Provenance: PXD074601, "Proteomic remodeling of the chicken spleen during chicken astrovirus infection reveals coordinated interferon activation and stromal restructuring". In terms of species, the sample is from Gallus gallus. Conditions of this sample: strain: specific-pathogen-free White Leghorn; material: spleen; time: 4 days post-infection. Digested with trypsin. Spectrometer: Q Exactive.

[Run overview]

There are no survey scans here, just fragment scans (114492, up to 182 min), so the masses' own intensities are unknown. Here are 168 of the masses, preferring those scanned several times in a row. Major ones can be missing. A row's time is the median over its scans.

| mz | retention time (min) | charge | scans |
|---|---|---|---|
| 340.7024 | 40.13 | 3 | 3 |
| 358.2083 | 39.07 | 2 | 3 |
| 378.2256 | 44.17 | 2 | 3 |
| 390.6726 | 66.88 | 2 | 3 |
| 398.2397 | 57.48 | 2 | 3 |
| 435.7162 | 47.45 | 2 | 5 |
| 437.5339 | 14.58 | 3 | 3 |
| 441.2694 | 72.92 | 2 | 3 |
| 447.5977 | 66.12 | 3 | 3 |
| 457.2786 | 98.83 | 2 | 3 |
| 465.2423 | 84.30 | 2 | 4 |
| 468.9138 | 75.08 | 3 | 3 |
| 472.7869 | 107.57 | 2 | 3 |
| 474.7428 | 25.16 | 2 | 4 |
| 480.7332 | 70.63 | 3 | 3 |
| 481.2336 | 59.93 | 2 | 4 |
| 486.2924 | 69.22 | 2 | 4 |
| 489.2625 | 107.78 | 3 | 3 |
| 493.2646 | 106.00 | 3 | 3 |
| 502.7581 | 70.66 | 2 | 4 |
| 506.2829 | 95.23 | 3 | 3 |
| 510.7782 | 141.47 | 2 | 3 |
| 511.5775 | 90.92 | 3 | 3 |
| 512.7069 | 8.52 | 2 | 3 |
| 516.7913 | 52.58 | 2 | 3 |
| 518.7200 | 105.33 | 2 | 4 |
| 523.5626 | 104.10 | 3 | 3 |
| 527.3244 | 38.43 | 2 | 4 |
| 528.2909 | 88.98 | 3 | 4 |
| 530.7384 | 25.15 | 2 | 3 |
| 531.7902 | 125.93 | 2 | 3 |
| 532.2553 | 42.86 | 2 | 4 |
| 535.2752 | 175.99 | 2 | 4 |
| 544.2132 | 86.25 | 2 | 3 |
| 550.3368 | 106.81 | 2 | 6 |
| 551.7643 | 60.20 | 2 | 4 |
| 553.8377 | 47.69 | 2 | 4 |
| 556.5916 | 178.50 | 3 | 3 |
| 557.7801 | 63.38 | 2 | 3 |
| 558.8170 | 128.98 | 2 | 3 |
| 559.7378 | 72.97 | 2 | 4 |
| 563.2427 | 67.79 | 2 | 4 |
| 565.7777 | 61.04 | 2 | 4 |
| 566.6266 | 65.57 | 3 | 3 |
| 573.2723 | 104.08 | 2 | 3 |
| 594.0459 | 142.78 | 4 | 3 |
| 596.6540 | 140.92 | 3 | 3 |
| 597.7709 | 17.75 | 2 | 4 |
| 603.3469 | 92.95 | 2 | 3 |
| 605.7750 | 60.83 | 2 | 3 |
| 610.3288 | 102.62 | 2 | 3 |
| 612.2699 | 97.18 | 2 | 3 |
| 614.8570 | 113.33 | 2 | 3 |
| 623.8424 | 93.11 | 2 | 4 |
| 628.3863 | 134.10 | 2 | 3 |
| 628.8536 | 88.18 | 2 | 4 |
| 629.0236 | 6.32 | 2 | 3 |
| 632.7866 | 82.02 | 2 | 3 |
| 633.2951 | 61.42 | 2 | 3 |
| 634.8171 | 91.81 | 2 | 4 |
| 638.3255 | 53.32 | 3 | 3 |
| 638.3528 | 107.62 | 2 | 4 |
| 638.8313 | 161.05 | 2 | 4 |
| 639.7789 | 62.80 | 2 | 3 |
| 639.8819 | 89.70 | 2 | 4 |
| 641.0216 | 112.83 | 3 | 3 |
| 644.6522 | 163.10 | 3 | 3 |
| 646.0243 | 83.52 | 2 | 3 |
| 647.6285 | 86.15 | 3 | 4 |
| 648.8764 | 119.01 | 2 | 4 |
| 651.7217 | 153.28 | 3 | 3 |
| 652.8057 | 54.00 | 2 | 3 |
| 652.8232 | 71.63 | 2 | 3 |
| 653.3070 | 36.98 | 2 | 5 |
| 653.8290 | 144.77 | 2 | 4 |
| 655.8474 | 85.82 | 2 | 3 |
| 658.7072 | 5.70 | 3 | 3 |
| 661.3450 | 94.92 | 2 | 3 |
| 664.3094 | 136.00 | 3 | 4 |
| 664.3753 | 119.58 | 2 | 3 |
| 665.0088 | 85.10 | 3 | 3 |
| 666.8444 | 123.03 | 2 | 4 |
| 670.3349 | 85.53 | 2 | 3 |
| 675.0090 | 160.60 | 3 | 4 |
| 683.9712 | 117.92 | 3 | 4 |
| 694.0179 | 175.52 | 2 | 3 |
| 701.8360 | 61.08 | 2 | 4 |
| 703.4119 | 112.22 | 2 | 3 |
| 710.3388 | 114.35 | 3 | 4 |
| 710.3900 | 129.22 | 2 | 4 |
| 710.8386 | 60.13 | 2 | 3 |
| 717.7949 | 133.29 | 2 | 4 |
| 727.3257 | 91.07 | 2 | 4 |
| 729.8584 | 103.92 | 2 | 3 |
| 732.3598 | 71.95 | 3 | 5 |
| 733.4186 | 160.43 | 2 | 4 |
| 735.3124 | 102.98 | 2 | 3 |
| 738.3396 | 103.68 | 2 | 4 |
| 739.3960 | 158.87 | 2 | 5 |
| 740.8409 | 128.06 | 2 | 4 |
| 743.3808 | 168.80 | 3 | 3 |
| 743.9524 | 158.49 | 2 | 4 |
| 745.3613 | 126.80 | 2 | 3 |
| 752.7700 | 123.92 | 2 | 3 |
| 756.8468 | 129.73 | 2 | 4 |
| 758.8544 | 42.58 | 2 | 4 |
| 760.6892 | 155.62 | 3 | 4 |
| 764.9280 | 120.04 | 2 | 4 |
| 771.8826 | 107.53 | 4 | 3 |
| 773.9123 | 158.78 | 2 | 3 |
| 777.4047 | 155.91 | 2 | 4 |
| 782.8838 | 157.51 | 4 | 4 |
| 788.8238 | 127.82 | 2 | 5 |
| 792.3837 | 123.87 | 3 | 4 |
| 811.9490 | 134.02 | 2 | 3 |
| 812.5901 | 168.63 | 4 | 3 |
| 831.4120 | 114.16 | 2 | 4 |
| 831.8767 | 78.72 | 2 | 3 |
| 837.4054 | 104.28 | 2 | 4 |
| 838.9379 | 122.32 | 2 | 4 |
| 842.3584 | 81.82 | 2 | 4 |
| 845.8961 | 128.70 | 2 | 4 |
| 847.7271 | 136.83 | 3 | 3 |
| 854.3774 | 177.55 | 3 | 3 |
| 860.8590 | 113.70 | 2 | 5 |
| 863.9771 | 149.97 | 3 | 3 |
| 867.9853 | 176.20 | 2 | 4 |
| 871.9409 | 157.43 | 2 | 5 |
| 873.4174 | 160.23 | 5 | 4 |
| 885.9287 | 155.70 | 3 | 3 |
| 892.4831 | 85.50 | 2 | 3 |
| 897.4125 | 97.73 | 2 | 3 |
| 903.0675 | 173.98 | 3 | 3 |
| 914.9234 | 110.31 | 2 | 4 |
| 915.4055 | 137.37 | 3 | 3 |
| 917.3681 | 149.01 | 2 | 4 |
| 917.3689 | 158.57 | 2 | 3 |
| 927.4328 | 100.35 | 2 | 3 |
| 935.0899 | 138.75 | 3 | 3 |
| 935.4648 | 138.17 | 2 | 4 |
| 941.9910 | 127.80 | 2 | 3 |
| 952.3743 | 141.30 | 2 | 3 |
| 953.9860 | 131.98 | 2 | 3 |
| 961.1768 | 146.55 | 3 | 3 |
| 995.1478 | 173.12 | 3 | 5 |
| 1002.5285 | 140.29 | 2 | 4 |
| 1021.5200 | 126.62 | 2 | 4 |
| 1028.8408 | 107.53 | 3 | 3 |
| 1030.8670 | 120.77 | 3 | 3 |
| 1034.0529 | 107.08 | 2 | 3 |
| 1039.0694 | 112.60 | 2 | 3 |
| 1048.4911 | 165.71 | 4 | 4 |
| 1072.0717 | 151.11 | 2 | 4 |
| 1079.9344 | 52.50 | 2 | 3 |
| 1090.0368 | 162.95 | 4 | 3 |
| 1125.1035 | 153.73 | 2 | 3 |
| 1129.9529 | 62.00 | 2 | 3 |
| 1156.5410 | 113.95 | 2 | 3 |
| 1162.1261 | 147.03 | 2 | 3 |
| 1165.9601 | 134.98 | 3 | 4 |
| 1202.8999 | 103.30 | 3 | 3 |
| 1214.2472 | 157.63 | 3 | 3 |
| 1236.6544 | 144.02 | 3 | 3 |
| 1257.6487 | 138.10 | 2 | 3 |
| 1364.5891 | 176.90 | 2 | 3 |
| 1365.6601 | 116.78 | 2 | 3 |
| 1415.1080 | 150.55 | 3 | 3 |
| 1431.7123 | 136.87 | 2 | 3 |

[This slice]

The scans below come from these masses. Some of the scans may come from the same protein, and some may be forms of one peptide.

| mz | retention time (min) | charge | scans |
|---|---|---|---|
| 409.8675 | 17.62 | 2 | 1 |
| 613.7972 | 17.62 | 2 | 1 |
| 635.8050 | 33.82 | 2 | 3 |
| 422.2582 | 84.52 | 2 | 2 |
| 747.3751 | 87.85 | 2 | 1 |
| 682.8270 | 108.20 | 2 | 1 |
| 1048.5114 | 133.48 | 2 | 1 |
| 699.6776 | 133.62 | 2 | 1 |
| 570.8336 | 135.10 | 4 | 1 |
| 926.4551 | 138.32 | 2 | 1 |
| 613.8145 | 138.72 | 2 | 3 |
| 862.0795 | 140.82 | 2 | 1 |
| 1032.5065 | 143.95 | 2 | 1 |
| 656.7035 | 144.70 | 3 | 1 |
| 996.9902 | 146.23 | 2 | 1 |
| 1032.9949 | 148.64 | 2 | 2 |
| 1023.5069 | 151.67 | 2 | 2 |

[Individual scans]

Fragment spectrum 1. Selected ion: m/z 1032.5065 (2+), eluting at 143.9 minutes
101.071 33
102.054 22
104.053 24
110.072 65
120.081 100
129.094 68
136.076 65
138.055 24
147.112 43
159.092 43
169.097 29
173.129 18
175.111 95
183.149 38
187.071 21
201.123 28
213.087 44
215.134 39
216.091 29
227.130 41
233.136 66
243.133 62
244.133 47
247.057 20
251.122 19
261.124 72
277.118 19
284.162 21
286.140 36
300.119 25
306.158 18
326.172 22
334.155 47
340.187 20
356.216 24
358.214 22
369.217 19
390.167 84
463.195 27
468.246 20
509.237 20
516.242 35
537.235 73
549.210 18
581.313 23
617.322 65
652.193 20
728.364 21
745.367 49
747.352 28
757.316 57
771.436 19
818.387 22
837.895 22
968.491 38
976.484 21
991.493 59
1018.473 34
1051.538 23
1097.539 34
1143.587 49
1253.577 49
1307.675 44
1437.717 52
Fragment assignments: y6 at 757.316, b5 at 516.242, b9 at 968.491, b10 +E at 1097.539, b12 +PI at 1307.675, immonium E at 102.054, immonium M at 104.053, immonium F at 120.081, immonium Y at 136.076
Candidate: TNGKDPELLEPIPYEFMA, possible
Protein: Large ribosomal subunit protein eL21 (RPL21, R4GIQ2), if the peptide is right

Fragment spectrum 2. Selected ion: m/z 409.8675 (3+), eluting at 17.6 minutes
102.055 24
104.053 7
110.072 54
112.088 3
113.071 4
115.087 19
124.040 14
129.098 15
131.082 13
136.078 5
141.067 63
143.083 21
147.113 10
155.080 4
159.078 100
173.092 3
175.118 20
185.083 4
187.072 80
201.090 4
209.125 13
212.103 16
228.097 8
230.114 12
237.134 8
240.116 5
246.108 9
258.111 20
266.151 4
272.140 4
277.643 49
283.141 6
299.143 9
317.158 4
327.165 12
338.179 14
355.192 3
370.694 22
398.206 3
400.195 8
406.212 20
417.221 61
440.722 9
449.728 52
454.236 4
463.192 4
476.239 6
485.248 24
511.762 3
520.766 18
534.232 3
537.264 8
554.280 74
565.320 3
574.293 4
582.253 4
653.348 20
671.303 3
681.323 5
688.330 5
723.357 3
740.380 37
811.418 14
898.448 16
Fragment assignments: none
Candidate: none found

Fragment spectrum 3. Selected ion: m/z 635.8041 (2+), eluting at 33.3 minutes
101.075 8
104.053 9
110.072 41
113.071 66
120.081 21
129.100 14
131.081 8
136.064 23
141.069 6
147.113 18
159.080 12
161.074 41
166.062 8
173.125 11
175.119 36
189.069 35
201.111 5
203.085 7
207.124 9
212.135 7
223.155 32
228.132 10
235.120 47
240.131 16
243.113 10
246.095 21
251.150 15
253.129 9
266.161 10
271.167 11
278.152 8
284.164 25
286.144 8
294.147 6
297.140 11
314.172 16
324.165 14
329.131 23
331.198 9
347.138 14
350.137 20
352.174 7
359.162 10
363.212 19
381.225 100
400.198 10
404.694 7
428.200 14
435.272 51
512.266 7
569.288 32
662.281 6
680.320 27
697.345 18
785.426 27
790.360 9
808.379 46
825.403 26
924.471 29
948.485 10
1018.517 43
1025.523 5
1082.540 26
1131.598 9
Fragment assignments: y1 +K at 147.113, y3 +PH at 381.225, y4 +M at 512.266, y5 +G at 569.288, y6 +Q at 697.345, y7 +Q at 825.403, y8 +V at 924.471, y9 +T at 1025.523, y10 +G at 1082.540, b2 +GM at 189.069, b4 +GT at 347.138, y2-H2O at 266.161, y3-H2O at 363.212, y6-NH3 at 680.320, y7-NH3 at 808.379, y7-NH3++ at 404.694, b4-H2O at 329.131, b5-H2O at 428.200, a2 at 161.074, internal PH-CO at 207.124, internal VQ at 228.132, internal PH at 235.120, immonium M at 104.053, immonium H at 110.072
Candidate: GMGTVQQGMPHK, confident
Protein: Large ribosomal subunit protein eL21 (RPL21, R4GIQ2)

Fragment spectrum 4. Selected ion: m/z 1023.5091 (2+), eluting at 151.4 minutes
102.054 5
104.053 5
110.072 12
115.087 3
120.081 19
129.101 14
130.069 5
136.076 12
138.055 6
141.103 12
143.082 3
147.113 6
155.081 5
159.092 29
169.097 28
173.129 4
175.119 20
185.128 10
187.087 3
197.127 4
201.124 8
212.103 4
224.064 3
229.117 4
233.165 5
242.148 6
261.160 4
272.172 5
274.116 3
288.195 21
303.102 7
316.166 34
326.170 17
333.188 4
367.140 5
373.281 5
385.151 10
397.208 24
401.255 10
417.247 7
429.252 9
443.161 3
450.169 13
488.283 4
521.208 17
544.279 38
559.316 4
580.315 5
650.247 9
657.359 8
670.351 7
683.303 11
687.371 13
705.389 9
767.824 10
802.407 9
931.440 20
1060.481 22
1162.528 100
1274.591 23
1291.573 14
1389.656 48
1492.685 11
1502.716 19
Fragment assignments: y1 +R at 175.119, y3 +EL at 417.247, y4 +A at 488.283, y5 +A at 559.316, y6 +Q at 687.371, y7 +D at 802.407, y8 +E at 931.440, y9 +E at 1060.481, y12 +DIT at 1389.656, y13 +I at 1502.716, b2 +[Acetyl]-SV at 229.117, b3 +P at 326.170, b4 +A at 397.208, b5 +F at 544.279, b6 +I at 657.359, y6-NH3 at 670.351, a1 at 102.054, a2 at 201.124, internal PAF at 316.166, internal PAFI at 429.252, immonium F at 120.081
Candidate: [Acetyl]-SVPAFIDITEEDQAAELR, confident
Protein: Eukaryotic translation initiation factor 3 subunit M (EIF3M, Q5ZJ64)

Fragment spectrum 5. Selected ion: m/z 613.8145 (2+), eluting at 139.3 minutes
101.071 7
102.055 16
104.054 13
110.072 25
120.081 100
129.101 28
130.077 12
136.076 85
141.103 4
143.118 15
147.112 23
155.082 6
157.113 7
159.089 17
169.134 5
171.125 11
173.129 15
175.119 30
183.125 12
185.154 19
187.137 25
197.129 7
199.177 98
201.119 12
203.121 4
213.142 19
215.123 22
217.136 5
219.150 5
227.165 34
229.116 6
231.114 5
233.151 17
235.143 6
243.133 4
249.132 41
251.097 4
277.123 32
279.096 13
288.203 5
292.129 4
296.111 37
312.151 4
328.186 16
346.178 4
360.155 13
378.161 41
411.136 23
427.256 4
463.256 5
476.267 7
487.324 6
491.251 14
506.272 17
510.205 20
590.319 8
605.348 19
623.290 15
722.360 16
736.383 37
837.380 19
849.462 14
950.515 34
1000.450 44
Fragment assignments: y1 +K at 147.112, y2 +C[Methylthio] at 296.111, y3 +D at 411.136, y4 +V at 510.205, y5 +L at 623.290, y5++ at 312.151, y6 +V at 722.360, y7 +D at 837.380, y8 +Y at 1000.450, y1-H2O at 129.101, a2 at 199.177, internal DVL at 328.186, internal DVLV at 427.256, internal LYDV at 491.251, immonium Y at 136.076
Candidate: LLYDVLVDC[Methylthio]K, confident
Protein: Eukaryotic translation initiation factor 3 subunit M (EIF3M, Q5ZJ64)

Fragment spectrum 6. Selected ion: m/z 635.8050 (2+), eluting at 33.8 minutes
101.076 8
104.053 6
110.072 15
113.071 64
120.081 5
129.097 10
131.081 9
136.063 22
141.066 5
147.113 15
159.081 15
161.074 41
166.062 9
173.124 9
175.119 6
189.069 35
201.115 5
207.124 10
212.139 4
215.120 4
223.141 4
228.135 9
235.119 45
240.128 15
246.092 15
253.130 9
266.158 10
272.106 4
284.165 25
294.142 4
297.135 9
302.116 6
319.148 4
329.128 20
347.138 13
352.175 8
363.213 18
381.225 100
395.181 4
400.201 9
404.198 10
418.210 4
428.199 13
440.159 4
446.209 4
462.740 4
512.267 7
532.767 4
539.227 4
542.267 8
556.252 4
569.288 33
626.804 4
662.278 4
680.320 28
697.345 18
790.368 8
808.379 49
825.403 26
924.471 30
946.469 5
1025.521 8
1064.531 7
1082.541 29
The same precursor as scan 3. Recurring here: scan 3's y3, y4, y5, y6, y7, y8, y9 and y10.
Fragment assignments: y1 +K at 147.113, y3 +PH at 381.225, y4 +M at 512.267, y5 +G at 569.288, y6 +Q at 697.345, y7 +Q at 825.403, y8 +V at 924.471, y8++ at 462.740, y9 +T at 1025.521, y10 +G at 1082.541, b2 +GM at 189.069, b3 +G at 246.092, b4 +T at 347.138, b5 +V at 446.209, y3-H2O at 363.213, y6-NH3 at 680.320, y7-NH3 at 808.379, y10-H2O at 1064.531, y10-H2O++ at 532.767, b4-H2O at 329.128, b5-H2O at 428.199, b6-H2O at 556.252, a2 at 161.074, a5 at 418.210, p-H2O++ at 626.804, internal PH-CO at 207.124, internal VQ at 228.135, internal PH at 235.119, immonium M at 104.053, immonium H at 110.072
Candidate: GMGTVQQGMPHK, confident
Protein: Large ribosomal subunit protein eL21 (RPL21, R4GIQ2)

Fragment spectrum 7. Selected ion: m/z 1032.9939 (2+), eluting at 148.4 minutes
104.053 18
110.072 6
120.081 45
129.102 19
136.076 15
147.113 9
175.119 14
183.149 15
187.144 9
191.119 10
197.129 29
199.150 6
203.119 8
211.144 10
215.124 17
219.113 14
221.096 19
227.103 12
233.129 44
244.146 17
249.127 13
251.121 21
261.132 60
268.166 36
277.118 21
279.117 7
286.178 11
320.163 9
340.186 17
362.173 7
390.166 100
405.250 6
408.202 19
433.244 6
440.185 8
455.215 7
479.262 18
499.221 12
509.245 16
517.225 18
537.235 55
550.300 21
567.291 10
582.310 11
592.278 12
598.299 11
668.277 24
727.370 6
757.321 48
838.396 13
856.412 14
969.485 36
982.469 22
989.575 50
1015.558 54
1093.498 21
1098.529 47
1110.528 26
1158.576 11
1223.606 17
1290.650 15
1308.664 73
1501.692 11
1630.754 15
Fragment assignments: y2 +MA at 221.096, y6 at 757.321, y17++ at 982.469, b5 at 517.225, b9 at 969.485, b10 +E at 1098.529, b11++ +P at 598.299, b12 +I at 1308.664, b8-H2O at 838.396, b12-H2O at 1290.650, internal PEL at 340.186, internal PYE at 390.166, internal DPEL at 455.215, internal PYEF at 537.235, internal PELLE at 582.310, internal PYEFM at 668.277, immonium M at 104.053, immonium F at 120.081, immonium Y at 136.076
Candidate: TN[Deamidated]GKDPELLEPIPYEFMA, probable
Protein: Large ribosomal subunit protein eL21 (RPL21, R4GIQ2)

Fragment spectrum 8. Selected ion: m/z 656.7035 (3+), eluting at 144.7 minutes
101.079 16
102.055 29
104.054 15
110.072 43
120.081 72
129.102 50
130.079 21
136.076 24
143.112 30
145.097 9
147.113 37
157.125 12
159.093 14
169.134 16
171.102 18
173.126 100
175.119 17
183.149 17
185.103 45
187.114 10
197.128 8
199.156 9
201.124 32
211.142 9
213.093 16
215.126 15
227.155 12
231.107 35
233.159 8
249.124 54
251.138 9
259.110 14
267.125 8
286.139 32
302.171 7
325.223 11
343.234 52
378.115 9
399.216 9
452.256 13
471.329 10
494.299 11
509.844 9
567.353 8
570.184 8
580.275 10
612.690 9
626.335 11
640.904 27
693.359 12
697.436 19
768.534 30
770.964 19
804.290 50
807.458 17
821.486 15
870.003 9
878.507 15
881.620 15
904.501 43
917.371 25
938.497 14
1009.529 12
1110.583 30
Fragment assignments: y1 +K at 147.113, y3 +PV at 343.234, y4 +K at 471.329, y7 +LAL at 768.534, y8 +L at 881.620, y9++ +H at 509.844, y10++ +D at 567.353, y12++ +LF at 697.436, y13++ +F at 770.964, y14++ +T at 821.486, y15++ +N at 878.507, y1-H2O at 129.102, y3-H2O at 325.223, y15-NH3++ at 870.003, immonium H at 110.072, immonium F at 120.081
Candidate: DPNTFLFDHLLALKPVK, confident
Protein: Eukaryotic translation initiation factor 3 subunit M (EIF3M, Q5ZJ64)

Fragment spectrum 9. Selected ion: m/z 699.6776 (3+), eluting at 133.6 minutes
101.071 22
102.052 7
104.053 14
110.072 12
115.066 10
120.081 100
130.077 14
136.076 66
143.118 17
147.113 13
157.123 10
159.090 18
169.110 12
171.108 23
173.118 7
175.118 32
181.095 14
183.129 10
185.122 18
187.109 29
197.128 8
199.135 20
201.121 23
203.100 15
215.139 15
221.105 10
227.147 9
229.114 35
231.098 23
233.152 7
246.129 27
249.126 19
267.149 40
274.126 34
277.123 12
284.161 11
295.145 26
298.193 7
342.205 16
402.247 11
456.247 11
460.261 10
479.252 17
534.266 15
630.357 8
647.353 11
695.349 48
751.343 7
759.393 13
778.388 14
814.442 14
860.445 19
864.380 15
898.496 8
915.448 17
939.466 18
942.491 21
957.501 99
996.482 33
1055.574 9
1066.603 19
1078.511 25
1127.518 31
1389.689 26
Fragment assignments: y1 +R at 175.118, y3 +QV at 402.247, y5 +LD at 630.357, y6 +E at 759.393, y7 +T at 860.445, y8 +P at 957.501, y8++ at 479.252, a2 at 143.118, internal LDQV at 456.247, immonium Q at 101.071, immonium Y at 136.076
Candidate: VASSC[Methylthio]GAIQYIPTELDQVR selected as M+1, probable
Protein: Eukaryotic translation initiation factor 3 subunit M (EIF3M, Q5ZJ64)

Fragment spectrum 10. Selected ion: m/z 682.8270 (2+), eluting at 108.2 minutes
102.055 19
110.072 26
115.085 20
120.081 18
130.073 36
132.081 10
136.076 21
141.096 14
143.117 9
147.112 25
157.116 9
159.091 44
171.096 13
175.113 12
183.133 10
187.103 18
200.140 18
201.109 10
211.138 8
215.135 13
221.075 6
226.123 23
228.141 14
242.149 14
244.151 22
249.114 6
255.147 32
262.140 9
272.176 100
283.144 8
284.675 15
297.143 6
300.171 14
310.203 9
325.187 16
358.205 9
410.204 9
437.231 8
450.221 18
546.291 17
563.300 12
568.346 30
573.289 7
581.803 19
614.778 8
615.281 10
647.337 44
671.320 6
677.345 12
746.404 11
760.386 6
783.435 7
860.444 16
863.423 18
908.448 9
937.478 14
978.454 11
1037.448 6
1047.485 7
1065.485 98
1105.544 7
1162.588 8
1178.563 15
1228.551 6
Fragment assignments: y1 +K at 147.112, y2 +D at 262.140, y4 +ST at 450.221, y5 +L at 563.300, y6 +N at 677.345, y7 +W at 863.423, y8 +D at 978.454, y9 +S at 1065.485, y10 +I at 1178.563, b2 +WI at 300.171, y9-H2O at 1047.485, a2 at 272.176, immonium W at 159.091
Candidate: WISDWNLSTDK, confident
Protein: Eukaryotic translation initiation factor 3 subunit M (EIF3M, Q5ZJ64)
Probably mixed in: AGIANLYGIAGSTNVTGDQVK/3 at m/z 683.69, with b3 at 242.149, y5 at 546.291, y6 at 647.337, y7 at 746.404, y8 at 860.444, y11 at 1105.544

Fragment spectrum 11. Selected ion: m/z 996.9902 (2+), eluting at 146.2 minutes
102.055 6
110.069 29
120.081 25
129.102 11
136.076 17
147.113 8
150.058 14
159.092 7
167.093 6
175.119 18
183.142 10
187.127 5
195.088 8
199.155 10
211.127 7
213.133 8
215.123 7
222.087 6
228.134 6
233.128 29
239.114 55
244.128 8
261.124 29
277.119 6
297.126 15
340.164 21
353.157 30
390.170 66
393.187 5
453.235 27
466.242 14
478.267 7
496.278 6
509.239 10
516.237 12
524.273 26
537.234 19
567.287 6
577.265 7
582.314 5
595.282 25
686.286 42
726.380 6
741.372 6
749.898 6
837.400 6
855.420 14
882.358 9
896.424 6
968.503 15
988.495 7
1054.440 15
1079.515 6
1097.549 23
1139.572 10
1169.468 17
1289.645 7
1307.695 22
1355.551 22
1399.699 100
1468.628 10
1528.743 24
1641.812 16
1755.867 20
Fragment assignments: y1 +M at 150.058, y2 +F at 297.126, y5 +PYE at 686.286, y7 +PI at 896.424, b5 at 516.237, b8 +PEL at 855.420, b9 +L at 968.503, b10 +E at 1097.549, b12 +PI at 1307.695, b6-H2O at 595.282, b8-H2O at 837.400, internal PYEF at 537.234, internal PELLE at 582.314, immonium E at 102.055, immonium F at 120.081, immonium Y at 136.076
Candidate: TNGKDPELLEPIPYEFM, probable
Protein: Large ribosomal subunit protein eL21 (RPL21, R4GIQ2)

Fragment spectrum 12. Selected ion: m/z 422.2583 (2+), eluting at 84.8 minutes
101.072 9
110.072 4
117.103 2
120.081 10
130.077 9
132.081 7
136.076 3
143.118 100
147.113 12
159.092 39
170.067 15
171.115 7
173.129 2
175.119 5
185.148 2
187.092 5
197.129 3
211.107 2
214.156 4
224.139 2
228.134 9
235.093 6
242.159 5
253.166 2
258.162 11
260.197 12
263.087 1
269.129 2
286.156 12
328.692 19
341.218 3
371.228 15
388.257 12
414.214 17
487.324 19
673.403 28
Fragment assignments: y1 +K at 147.113, y2 +L at 260.197, y3 +Q at 388.257, y4 +V at 487.324, y5 +W at 673.403, b2 +GI at 171.115, y3-NH3 at 371.228, y5-NH3++ at 328.692, a2 at 143.118, internal VQ at 228.134, internal WV-CO at 258.162, internal WV at 286.156, internal VQL at 341.218, internal WVQ at 414.214, immonium Q at 101.072, immonium W at 159.092
Candidate: GIWVQLK, confident
Protein: Large ribosomal subunit protein eL21 (RPL21, R4GIQ2)

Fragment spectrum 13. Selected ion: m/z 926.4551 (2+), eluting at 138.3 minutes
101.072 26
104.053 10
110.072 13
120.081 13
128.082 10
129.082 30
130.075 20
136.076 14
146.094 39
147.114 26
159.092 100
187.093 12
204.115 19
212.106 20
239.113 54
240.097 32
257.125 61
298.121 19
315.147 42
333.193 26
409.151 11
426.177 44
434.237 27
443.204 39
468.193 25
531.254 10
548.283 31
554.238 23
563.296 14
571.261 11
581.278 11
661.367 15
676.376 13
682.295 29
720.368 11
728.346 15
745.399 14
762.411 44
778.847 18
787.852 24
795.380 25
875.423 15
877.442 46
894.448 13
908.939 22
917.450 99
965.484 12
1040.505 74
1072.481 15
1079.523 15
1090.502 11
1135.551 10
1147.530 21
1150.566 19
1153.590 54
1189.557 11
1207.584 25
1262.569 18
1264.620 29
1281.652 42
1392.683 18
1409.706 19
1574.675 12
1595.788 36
Fragment assignments: y1 +K at 147.114, y2 +W at 333.193, y3 +T at 434.237, y4 +N at 548.283, y5 +L at 661.367, y6 +T at 762.411, y7 +D at 877.442, y8 +Y at 1040.505, y9 +L at 1153.590, y10 +Q at 1281.652, y11 +Q at 1409.706, y12 +W at 1595.788, b2 +QQ at 257.125, b3 +W at 443.204, b4 +Q at 571.261, b8 at 1090.502, y4-NH3 at 531.254, y10-NH3 at 1264.620, y11-NH3 at 1392.683, b2-H2O at 239.113, b2-NH3 at 240.097, b3-NH3 at 426.177, b4-NH3 at 554.238, b5-NH3 at 682.295, b6-NH3 at 795.380, b8-H2O at 1072.481, a1 at 101.072, p-H2O++ at 917.450, internal QW at 315.147, immonium Y at 136.076, immonium W at 159.092
Candidate: QQWQQLYDTLNTWK, confident
Protein: Eukaryotic translation initiation factor 3 subunit M (EIF3M, Q5ZJ64)

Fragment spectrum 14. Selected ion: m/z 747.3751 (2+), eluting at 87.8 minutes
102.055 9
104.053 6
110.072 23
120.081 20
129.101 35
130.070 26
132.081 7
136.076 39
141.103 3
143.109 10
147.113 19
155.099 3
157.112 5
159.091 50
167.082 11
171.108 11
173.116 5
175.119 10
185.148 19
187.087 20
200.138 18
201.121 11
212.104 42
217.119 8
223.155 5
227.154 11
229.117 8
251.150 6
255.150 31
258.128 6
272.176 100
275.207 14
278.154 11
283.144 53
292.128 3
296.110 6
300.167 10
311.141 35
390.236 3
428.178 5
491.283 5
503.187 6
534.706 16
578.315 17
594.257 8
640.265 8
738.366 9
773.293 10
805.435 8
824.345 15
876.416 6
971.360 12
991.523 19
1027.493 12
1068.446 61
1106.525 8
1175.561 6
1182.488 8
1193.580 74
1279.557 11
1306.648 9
Fragment assignments: y1 +K at 147.113, y2 +K at 275.207, y3 +D at 390.236, y4 +T at 491.283, y5 +S at 578.315, y7 +NL at 805.435, y8 +W at 991.523, y10 +SD at 1193.580, y11 +I at 1306.648, b2 +WI at 300.167, y10-H2O at 1175.561, a2 at 272.176, p-NH3++ at 738.366, internal SDWN at 503.187, immonium W at 159.091
Candidate: WISDWNLSTDKK selected as M+1, confident
Protein: Eukaryotic translation initiation factor 3 subunit M (EIF3M, Q5ZJ64)

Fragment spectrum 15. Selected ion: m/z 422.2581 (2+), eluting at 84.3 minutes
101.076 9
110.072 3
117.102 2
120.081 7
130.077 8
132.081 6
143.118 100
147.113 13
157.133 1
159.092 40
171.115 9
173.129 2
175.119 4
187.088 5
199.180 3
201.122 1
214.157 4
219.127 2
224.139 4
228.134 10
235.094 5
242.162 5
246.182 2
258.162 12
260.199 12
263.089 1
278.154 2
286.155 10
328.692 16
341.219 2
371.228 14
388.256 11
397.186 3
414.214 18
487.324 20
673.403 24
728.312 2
Same precursor as scan 12. Recurring here: scan 12's b2, y1, y2, y3, y4 and y5.
Fragment assignments: y1 +K at 147.113, y2 +L at 260.199, y3 +Q at 388.256, y4 +V at 487.324, y5 +W at 673.403, b2 +GI at 171.115, y3-NH3 at 371.228, y5-NH3++ at 328.692, a2 at 143.118, internal VQ at 228.134, internal WV-CO at 258.162, internal WV at 286.155, internal VQL at 341.219, internal WVQ at 414.214, immonium W at 159.092
Candidate: GIWVQLK, confident
Protein: Large ribosomal subunit protein eL21 (RPL21, R4GIQ2)

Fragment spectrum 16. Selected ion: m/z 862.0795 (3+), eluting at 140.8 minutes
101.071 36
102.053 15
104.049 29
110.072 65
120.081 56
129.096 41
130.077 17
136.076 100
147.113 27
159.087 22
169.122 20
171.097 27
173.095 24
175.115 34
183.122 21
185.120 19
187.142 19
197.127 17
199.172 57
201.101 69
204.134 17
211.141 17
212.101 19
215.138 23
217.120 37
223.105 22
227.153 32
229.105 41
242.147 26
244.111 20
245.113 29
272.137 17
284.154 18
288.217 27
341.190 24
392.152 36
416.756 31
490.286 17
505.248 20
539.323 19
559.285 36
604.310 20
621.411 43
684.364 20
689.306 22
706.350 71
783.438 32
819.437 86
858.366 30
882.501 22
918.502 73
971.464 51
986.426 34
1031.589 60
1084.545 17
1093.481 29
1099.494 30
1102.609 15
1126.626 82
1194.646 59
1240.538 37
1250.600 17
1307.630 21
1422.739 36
Fragment assignments: y1 +K at 147.113, y2 +G at 204.134, y3 +H at 341.190, y3++ at 171.097, y6 +ETL at 684.364, y7 +V at 783.438, y8 +V at 882.501, y10 +PF at 1126.626, a2 at 223.105, immonium Q at 101.071, immonium H at 110.072, immonium F at 120.081, immonium Y at 136.076
Candidate: YSTSGISELQNC[Methylthio]QPFVVETLHGK selected as M+1, probable
Protein: Amidophosphoribosyltransferase (PPAT, P28173)

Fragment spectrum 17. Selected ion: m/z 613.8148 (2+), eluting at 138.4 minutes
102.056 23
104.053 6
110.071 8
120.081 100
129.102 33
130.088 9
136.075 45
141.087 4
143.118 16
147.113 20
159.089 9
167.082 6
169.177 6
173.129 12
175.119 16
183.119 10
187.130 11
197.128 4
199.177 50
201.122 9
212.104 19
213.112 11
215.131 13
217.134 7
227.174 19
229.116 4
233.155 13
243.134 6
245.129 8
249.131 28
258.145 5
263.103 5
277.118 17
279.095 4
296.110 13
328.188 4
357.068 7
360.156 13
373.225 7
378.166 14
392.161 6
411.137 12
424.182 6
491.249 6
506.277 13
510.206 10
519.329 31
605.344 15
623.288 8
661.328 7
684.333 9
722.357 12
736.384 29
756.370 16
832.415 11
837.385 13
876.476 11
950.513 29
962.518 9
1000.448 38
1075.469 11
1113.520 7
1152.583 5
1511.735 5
Same precursor as scan 5. The peaks in common include scan 5's y1, y2, y3, y4, y5, y6, y7 and y8.
Fragment assignments: y1 +K at 147.113, y2 +C[Methylthio] at 296.110, y3 +D at 411.137, y4 +V at 510.206, y5 +L at 623.288, y6 +V at 722.357, y7 +D at 837.385, y8 +Y at 1000.448, b2 +LL at 227.174, y1-H2O at 129.102, y1-NH3 at 130.088, internal DVL at 328.188, internal YDV at 378.166, internal LYDV at 491.249, immonium Y at 136.075
Candidate: LLYDVLVDC[Methylthio]K, probable
Protein: Eukaryotic translation initiation factor 3 subunit M (EIF3M, Q5ZJ64)

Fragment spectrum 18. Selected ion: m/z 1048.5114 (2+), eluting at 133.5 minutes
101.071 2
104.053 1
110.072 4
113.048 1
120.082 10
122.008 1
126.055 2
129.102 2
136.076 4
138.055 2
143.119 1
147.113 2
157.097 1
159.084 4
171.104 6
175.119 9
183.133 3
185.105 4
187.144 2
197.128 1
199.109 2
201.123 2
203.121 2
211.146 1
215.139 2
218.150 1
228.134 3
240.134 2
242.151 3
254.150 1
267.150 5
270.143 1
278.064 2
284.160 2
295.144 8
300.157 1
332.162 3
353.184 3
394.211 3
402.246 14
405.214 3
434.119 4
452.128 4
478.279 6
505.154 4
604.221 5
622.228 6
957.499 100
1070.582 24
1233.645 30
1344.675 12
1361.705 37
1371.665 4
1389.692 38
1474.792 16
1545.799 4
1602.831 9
Fragment assignments: y1 +R at 175.119, y3 +QV at 402.246, y8 at 957.499, y9 +I at 1070.582, y10 +Y at 1233.645, y11 +Q at 1361.705, y12 +I at 1474.792, y14 +GA at 1602.831, b7 at 622.228, y11-NH3 at 1344.675, b3-H2O at 240.134, b7-H2O at 604.221, a2 at 143.119, internal PT at 199.109, internal QV at 228.134, internal IQ at 242.151, internal C[Methylthio]GA at 278.064, internal IQY at 405.214, immonium Q at 101.071, immonium Y at 136.076
Candidate: VASSC[Methylthio]GAIQYIPTELDQVR, confident
Protein: Eukaryotic translation initiation factor 3 subunit M (EIF3M, Q5ZJ64)

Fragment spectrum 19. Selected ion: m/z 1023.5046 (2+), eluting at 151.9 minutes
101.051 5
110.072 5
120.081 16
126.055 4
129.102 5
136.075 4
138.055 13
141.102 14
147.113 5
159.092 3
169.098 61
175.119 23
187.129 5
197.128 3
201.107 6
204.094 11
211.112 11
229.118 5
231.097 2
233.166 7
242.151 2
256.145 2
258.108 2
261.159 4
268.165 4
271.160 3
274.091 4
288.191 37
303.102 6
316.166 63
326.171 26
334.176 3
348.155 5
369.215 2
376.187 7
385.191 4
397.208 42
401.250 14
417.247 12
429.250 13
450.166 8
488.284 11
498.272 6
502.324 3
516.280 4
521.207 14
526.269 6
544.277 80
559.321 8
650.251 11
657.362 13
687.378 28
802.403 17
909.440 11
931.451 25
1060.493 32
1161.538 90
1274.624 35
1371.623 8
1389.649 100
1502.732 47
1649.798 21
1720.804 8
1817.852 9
The same precursor as scan 4. Recurring here: scan 4's y4, y5, y6, y7, y8, y9, y12 and y13.
Fragment assignments: y1 +R at 175.119, y3 +EL at 417.247, y4 +A at 488.284, y5 +A at 559.321, y6 +Q at 687.378, y7 +D at 802.403, y8 +E at 931.451, y9 +E at 1060.493, y10 +T at 1161.538, y11 +I at 1274.624, y12 +D at 1389.649, y13 +I at 1502.732, y14 +F at 1649.798, b2 +[Acetyl]-SV at 229.118, b3 +P at 326.171, b4 +A at 397.208, b5 +F at 544.277, b6 +I at 657.362, b5-H2O at 526.269, a4 at 369.215, a5 at 516.280, internal PA-CO at 141.102, internal PA at 169.098, internal VP at 197.128, internal TE at 231.097, internal FI-CO at 233.166, internal FI at 261.159, internal VPA at 268.165, internal PAF at 316.166, internal FID at 376.187, internal PAFI at 429.250, immonium F at 120.081
Candidate: [Acetyl]-SVPAFIDITEEDQAAELR, confident
Protein: Eukaryotic translation initiation factor 3 subunit M (EIF3M, Q5ZJ64)

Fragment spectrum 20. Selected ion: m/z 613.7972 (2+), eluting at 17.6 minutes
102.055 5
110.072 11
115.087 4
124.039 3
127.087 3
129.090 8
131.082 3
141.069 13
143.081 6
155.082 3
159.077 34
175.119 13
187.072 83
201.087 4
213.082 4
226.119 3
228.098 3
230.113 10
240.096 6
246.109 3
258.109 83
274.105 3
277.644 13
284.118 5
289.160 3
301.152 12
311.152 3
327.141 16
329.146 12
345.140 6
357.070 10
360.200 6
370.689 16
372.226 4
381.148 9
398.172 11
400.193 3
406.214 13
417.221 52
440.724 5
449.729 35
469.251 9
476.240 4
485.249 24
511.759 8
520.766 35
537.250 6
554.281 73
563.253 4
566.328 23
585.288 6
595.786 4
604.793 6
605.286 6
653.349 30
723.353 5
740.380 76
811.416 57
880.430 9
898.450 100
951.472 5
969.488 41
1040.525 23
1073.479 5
Fragment assignments: y1 +R at 175.119, y2 +N at 289.160, y3 +A at 360.200, y7 at 811.416, y7++ at 406.214, y9 +SA at 969.488, y9++ at 485.249, y10 +A at 1040.525, y10++ at 520.766, b2 +DA at 187.072, b3 +A at 258.109, b4 +S at 345.140, y9-H2O at 951.472, y9-H2O++ at 476.240, y10-H2O++ at 511.759, b3-H2O at 240.096, a2 at 159.077, a3 at 230.113, p-H2O++ at 604.793, p-NH3++ at 605.286, internal AA-CO at 115.087, internal AA at 143.081, internal AASA at 301.152, immonium H at 110.072
Candidate: DAASAHSLNANR, confident
Protein: Calmodulin regulated spectrin associated protein family member 2 (CAMSAP2, A0A8V0YD43)

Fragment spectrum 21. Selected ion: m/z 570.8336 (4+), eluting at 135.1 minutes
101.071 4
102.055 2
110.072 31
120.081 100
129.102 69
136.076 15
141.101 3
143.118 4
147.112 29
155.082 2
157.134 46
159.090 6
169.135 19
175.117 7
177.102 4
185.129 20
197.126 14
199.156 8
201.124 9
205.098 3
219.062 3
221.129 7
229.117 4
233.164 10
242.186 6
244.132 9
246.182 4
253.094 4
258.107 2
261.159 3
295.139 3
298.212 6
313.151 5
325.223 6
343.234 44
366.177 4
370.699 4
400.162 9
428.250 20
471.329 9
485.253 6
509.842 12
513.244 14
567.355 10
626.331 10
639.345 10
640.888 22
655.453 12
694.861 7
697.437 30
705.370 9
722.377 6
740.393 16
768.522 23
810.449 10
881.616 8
Compared with scan 8, this peptide measures about 312.22 Da heavier. Recurring here: that scan's y1, y3, y4, y8, y9++, y10++ and y12++.
Fragment assignments: y1 +K at 147.112, y2 +V at 246.182, y3 +P at 343.234, y4 +K at 471.329, y6 +AL at 655.453, y8 +LL at 881.616, y9++ +H at 509.842, y10++ +D at 567.355, y11++ +F at 640.888, y12++ +L at 697.437, b2 +AL at 185.129, b4 +KD at 428.250, b6 +PN at 639.345, b7 +T at 740.393, b7++ at 370.699, y1-H2O at 129.102, y3-H2O at 325.223, b7-H2O at 722.377, a2 at 157.134, internal FL-CO at 233.164, internal LK at 242.186, internal DH at 253.094, internal FL at 261.159, internal PNT-H2O at 295.139, internal LLA at 298.212, internal PNT at 313.151, internal DHL at 366.177, internal FDH at 400.162, internal LFDH at 513.244, immonium H at 110.072, immonium F at 120.081
Candidate: ALKDPNTFLFDHLLALKPVK, confident
Protein: Eukaryotic translation initiation factor 3 subunit M (EIF3M, Q5ZJ64)

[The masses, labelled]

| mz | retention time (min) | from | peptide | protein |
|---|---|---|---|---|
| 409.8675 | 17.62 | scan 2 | unlabelled | - |
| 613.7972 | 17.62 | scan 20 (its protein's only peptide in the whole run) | DAASAHSLNANR | CAMSAP2 (rests on one peptide) |
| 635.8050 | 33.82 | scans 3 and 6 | GMGTVQQGMPHK | RPL21 |
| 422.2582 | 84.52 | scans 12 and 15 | GIWVQLK | RPL21 |
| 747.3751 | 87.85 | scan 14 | WISDWNLSTDKK selected as M+1 | EIF3M |
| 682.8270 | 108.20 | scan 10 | WISDWNLSTDK | EIF3M |
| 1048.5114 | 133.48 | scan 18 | VASSC[Methylthio]GAIQYIPTELDQVR | EIF3M |
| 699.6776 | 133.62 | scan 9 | VASSC[Methylthio]GAIQYIPTELDQVR selected as M+1 | EIF3M |
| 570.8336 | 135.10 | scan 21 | ALKDPNTFLFDHLLALKPVK | EIF3M |
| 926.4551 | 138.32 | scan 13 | QQWQQLYDTLNTWK | EIF3M |
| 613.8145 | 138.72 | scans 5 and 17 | LLYDVLVDC[Methylthio]K | EIF3M |
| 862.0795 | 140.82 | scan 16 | YSTSGISELQNC[Methylthio]QPFVVETLHGK selected as M+1 | PPAT |
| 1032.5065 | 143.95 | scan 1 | TNGKDPELLEPIPYEFMA (uncertain) | RPL21, if the peptide is right |
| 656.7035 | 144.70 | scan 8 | DPNTFLFDHLLALKPVK | EIF3M |
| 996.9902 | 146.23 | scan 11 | TNGKDPELLEPIPYEFM | RPL21 |
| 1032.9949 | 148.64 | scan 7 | TN[Deamidated]GKDPELLEPIPYEFMA | RPL21 |
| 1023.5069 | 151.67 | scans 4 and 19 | [Acetyl]-SVPAFIDITEEDQAAELR | EIF3M |

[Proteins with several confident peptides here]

- Scans 3, 6, 7, 11, 12 and 15: 4 peptides of Large ribosomal subunit protein eL21 (RPL21, R4GIQ2). These scans cover residues 44-55, 123-129 and 143-160 of its 160 residues. Scan 1 may belong here too.
- Scans 4, 5, 8, 9, 10, 13, 14, 17, 18, 19 and 21: 8 peptides of Eukaryotic translation initiation factor 3 subunit M (EIF3M, Q5ZJ64). These scans cover residues 2-19, 130-148, 150-161, 167-176, 211-230 and 345-358 of its 374 residues.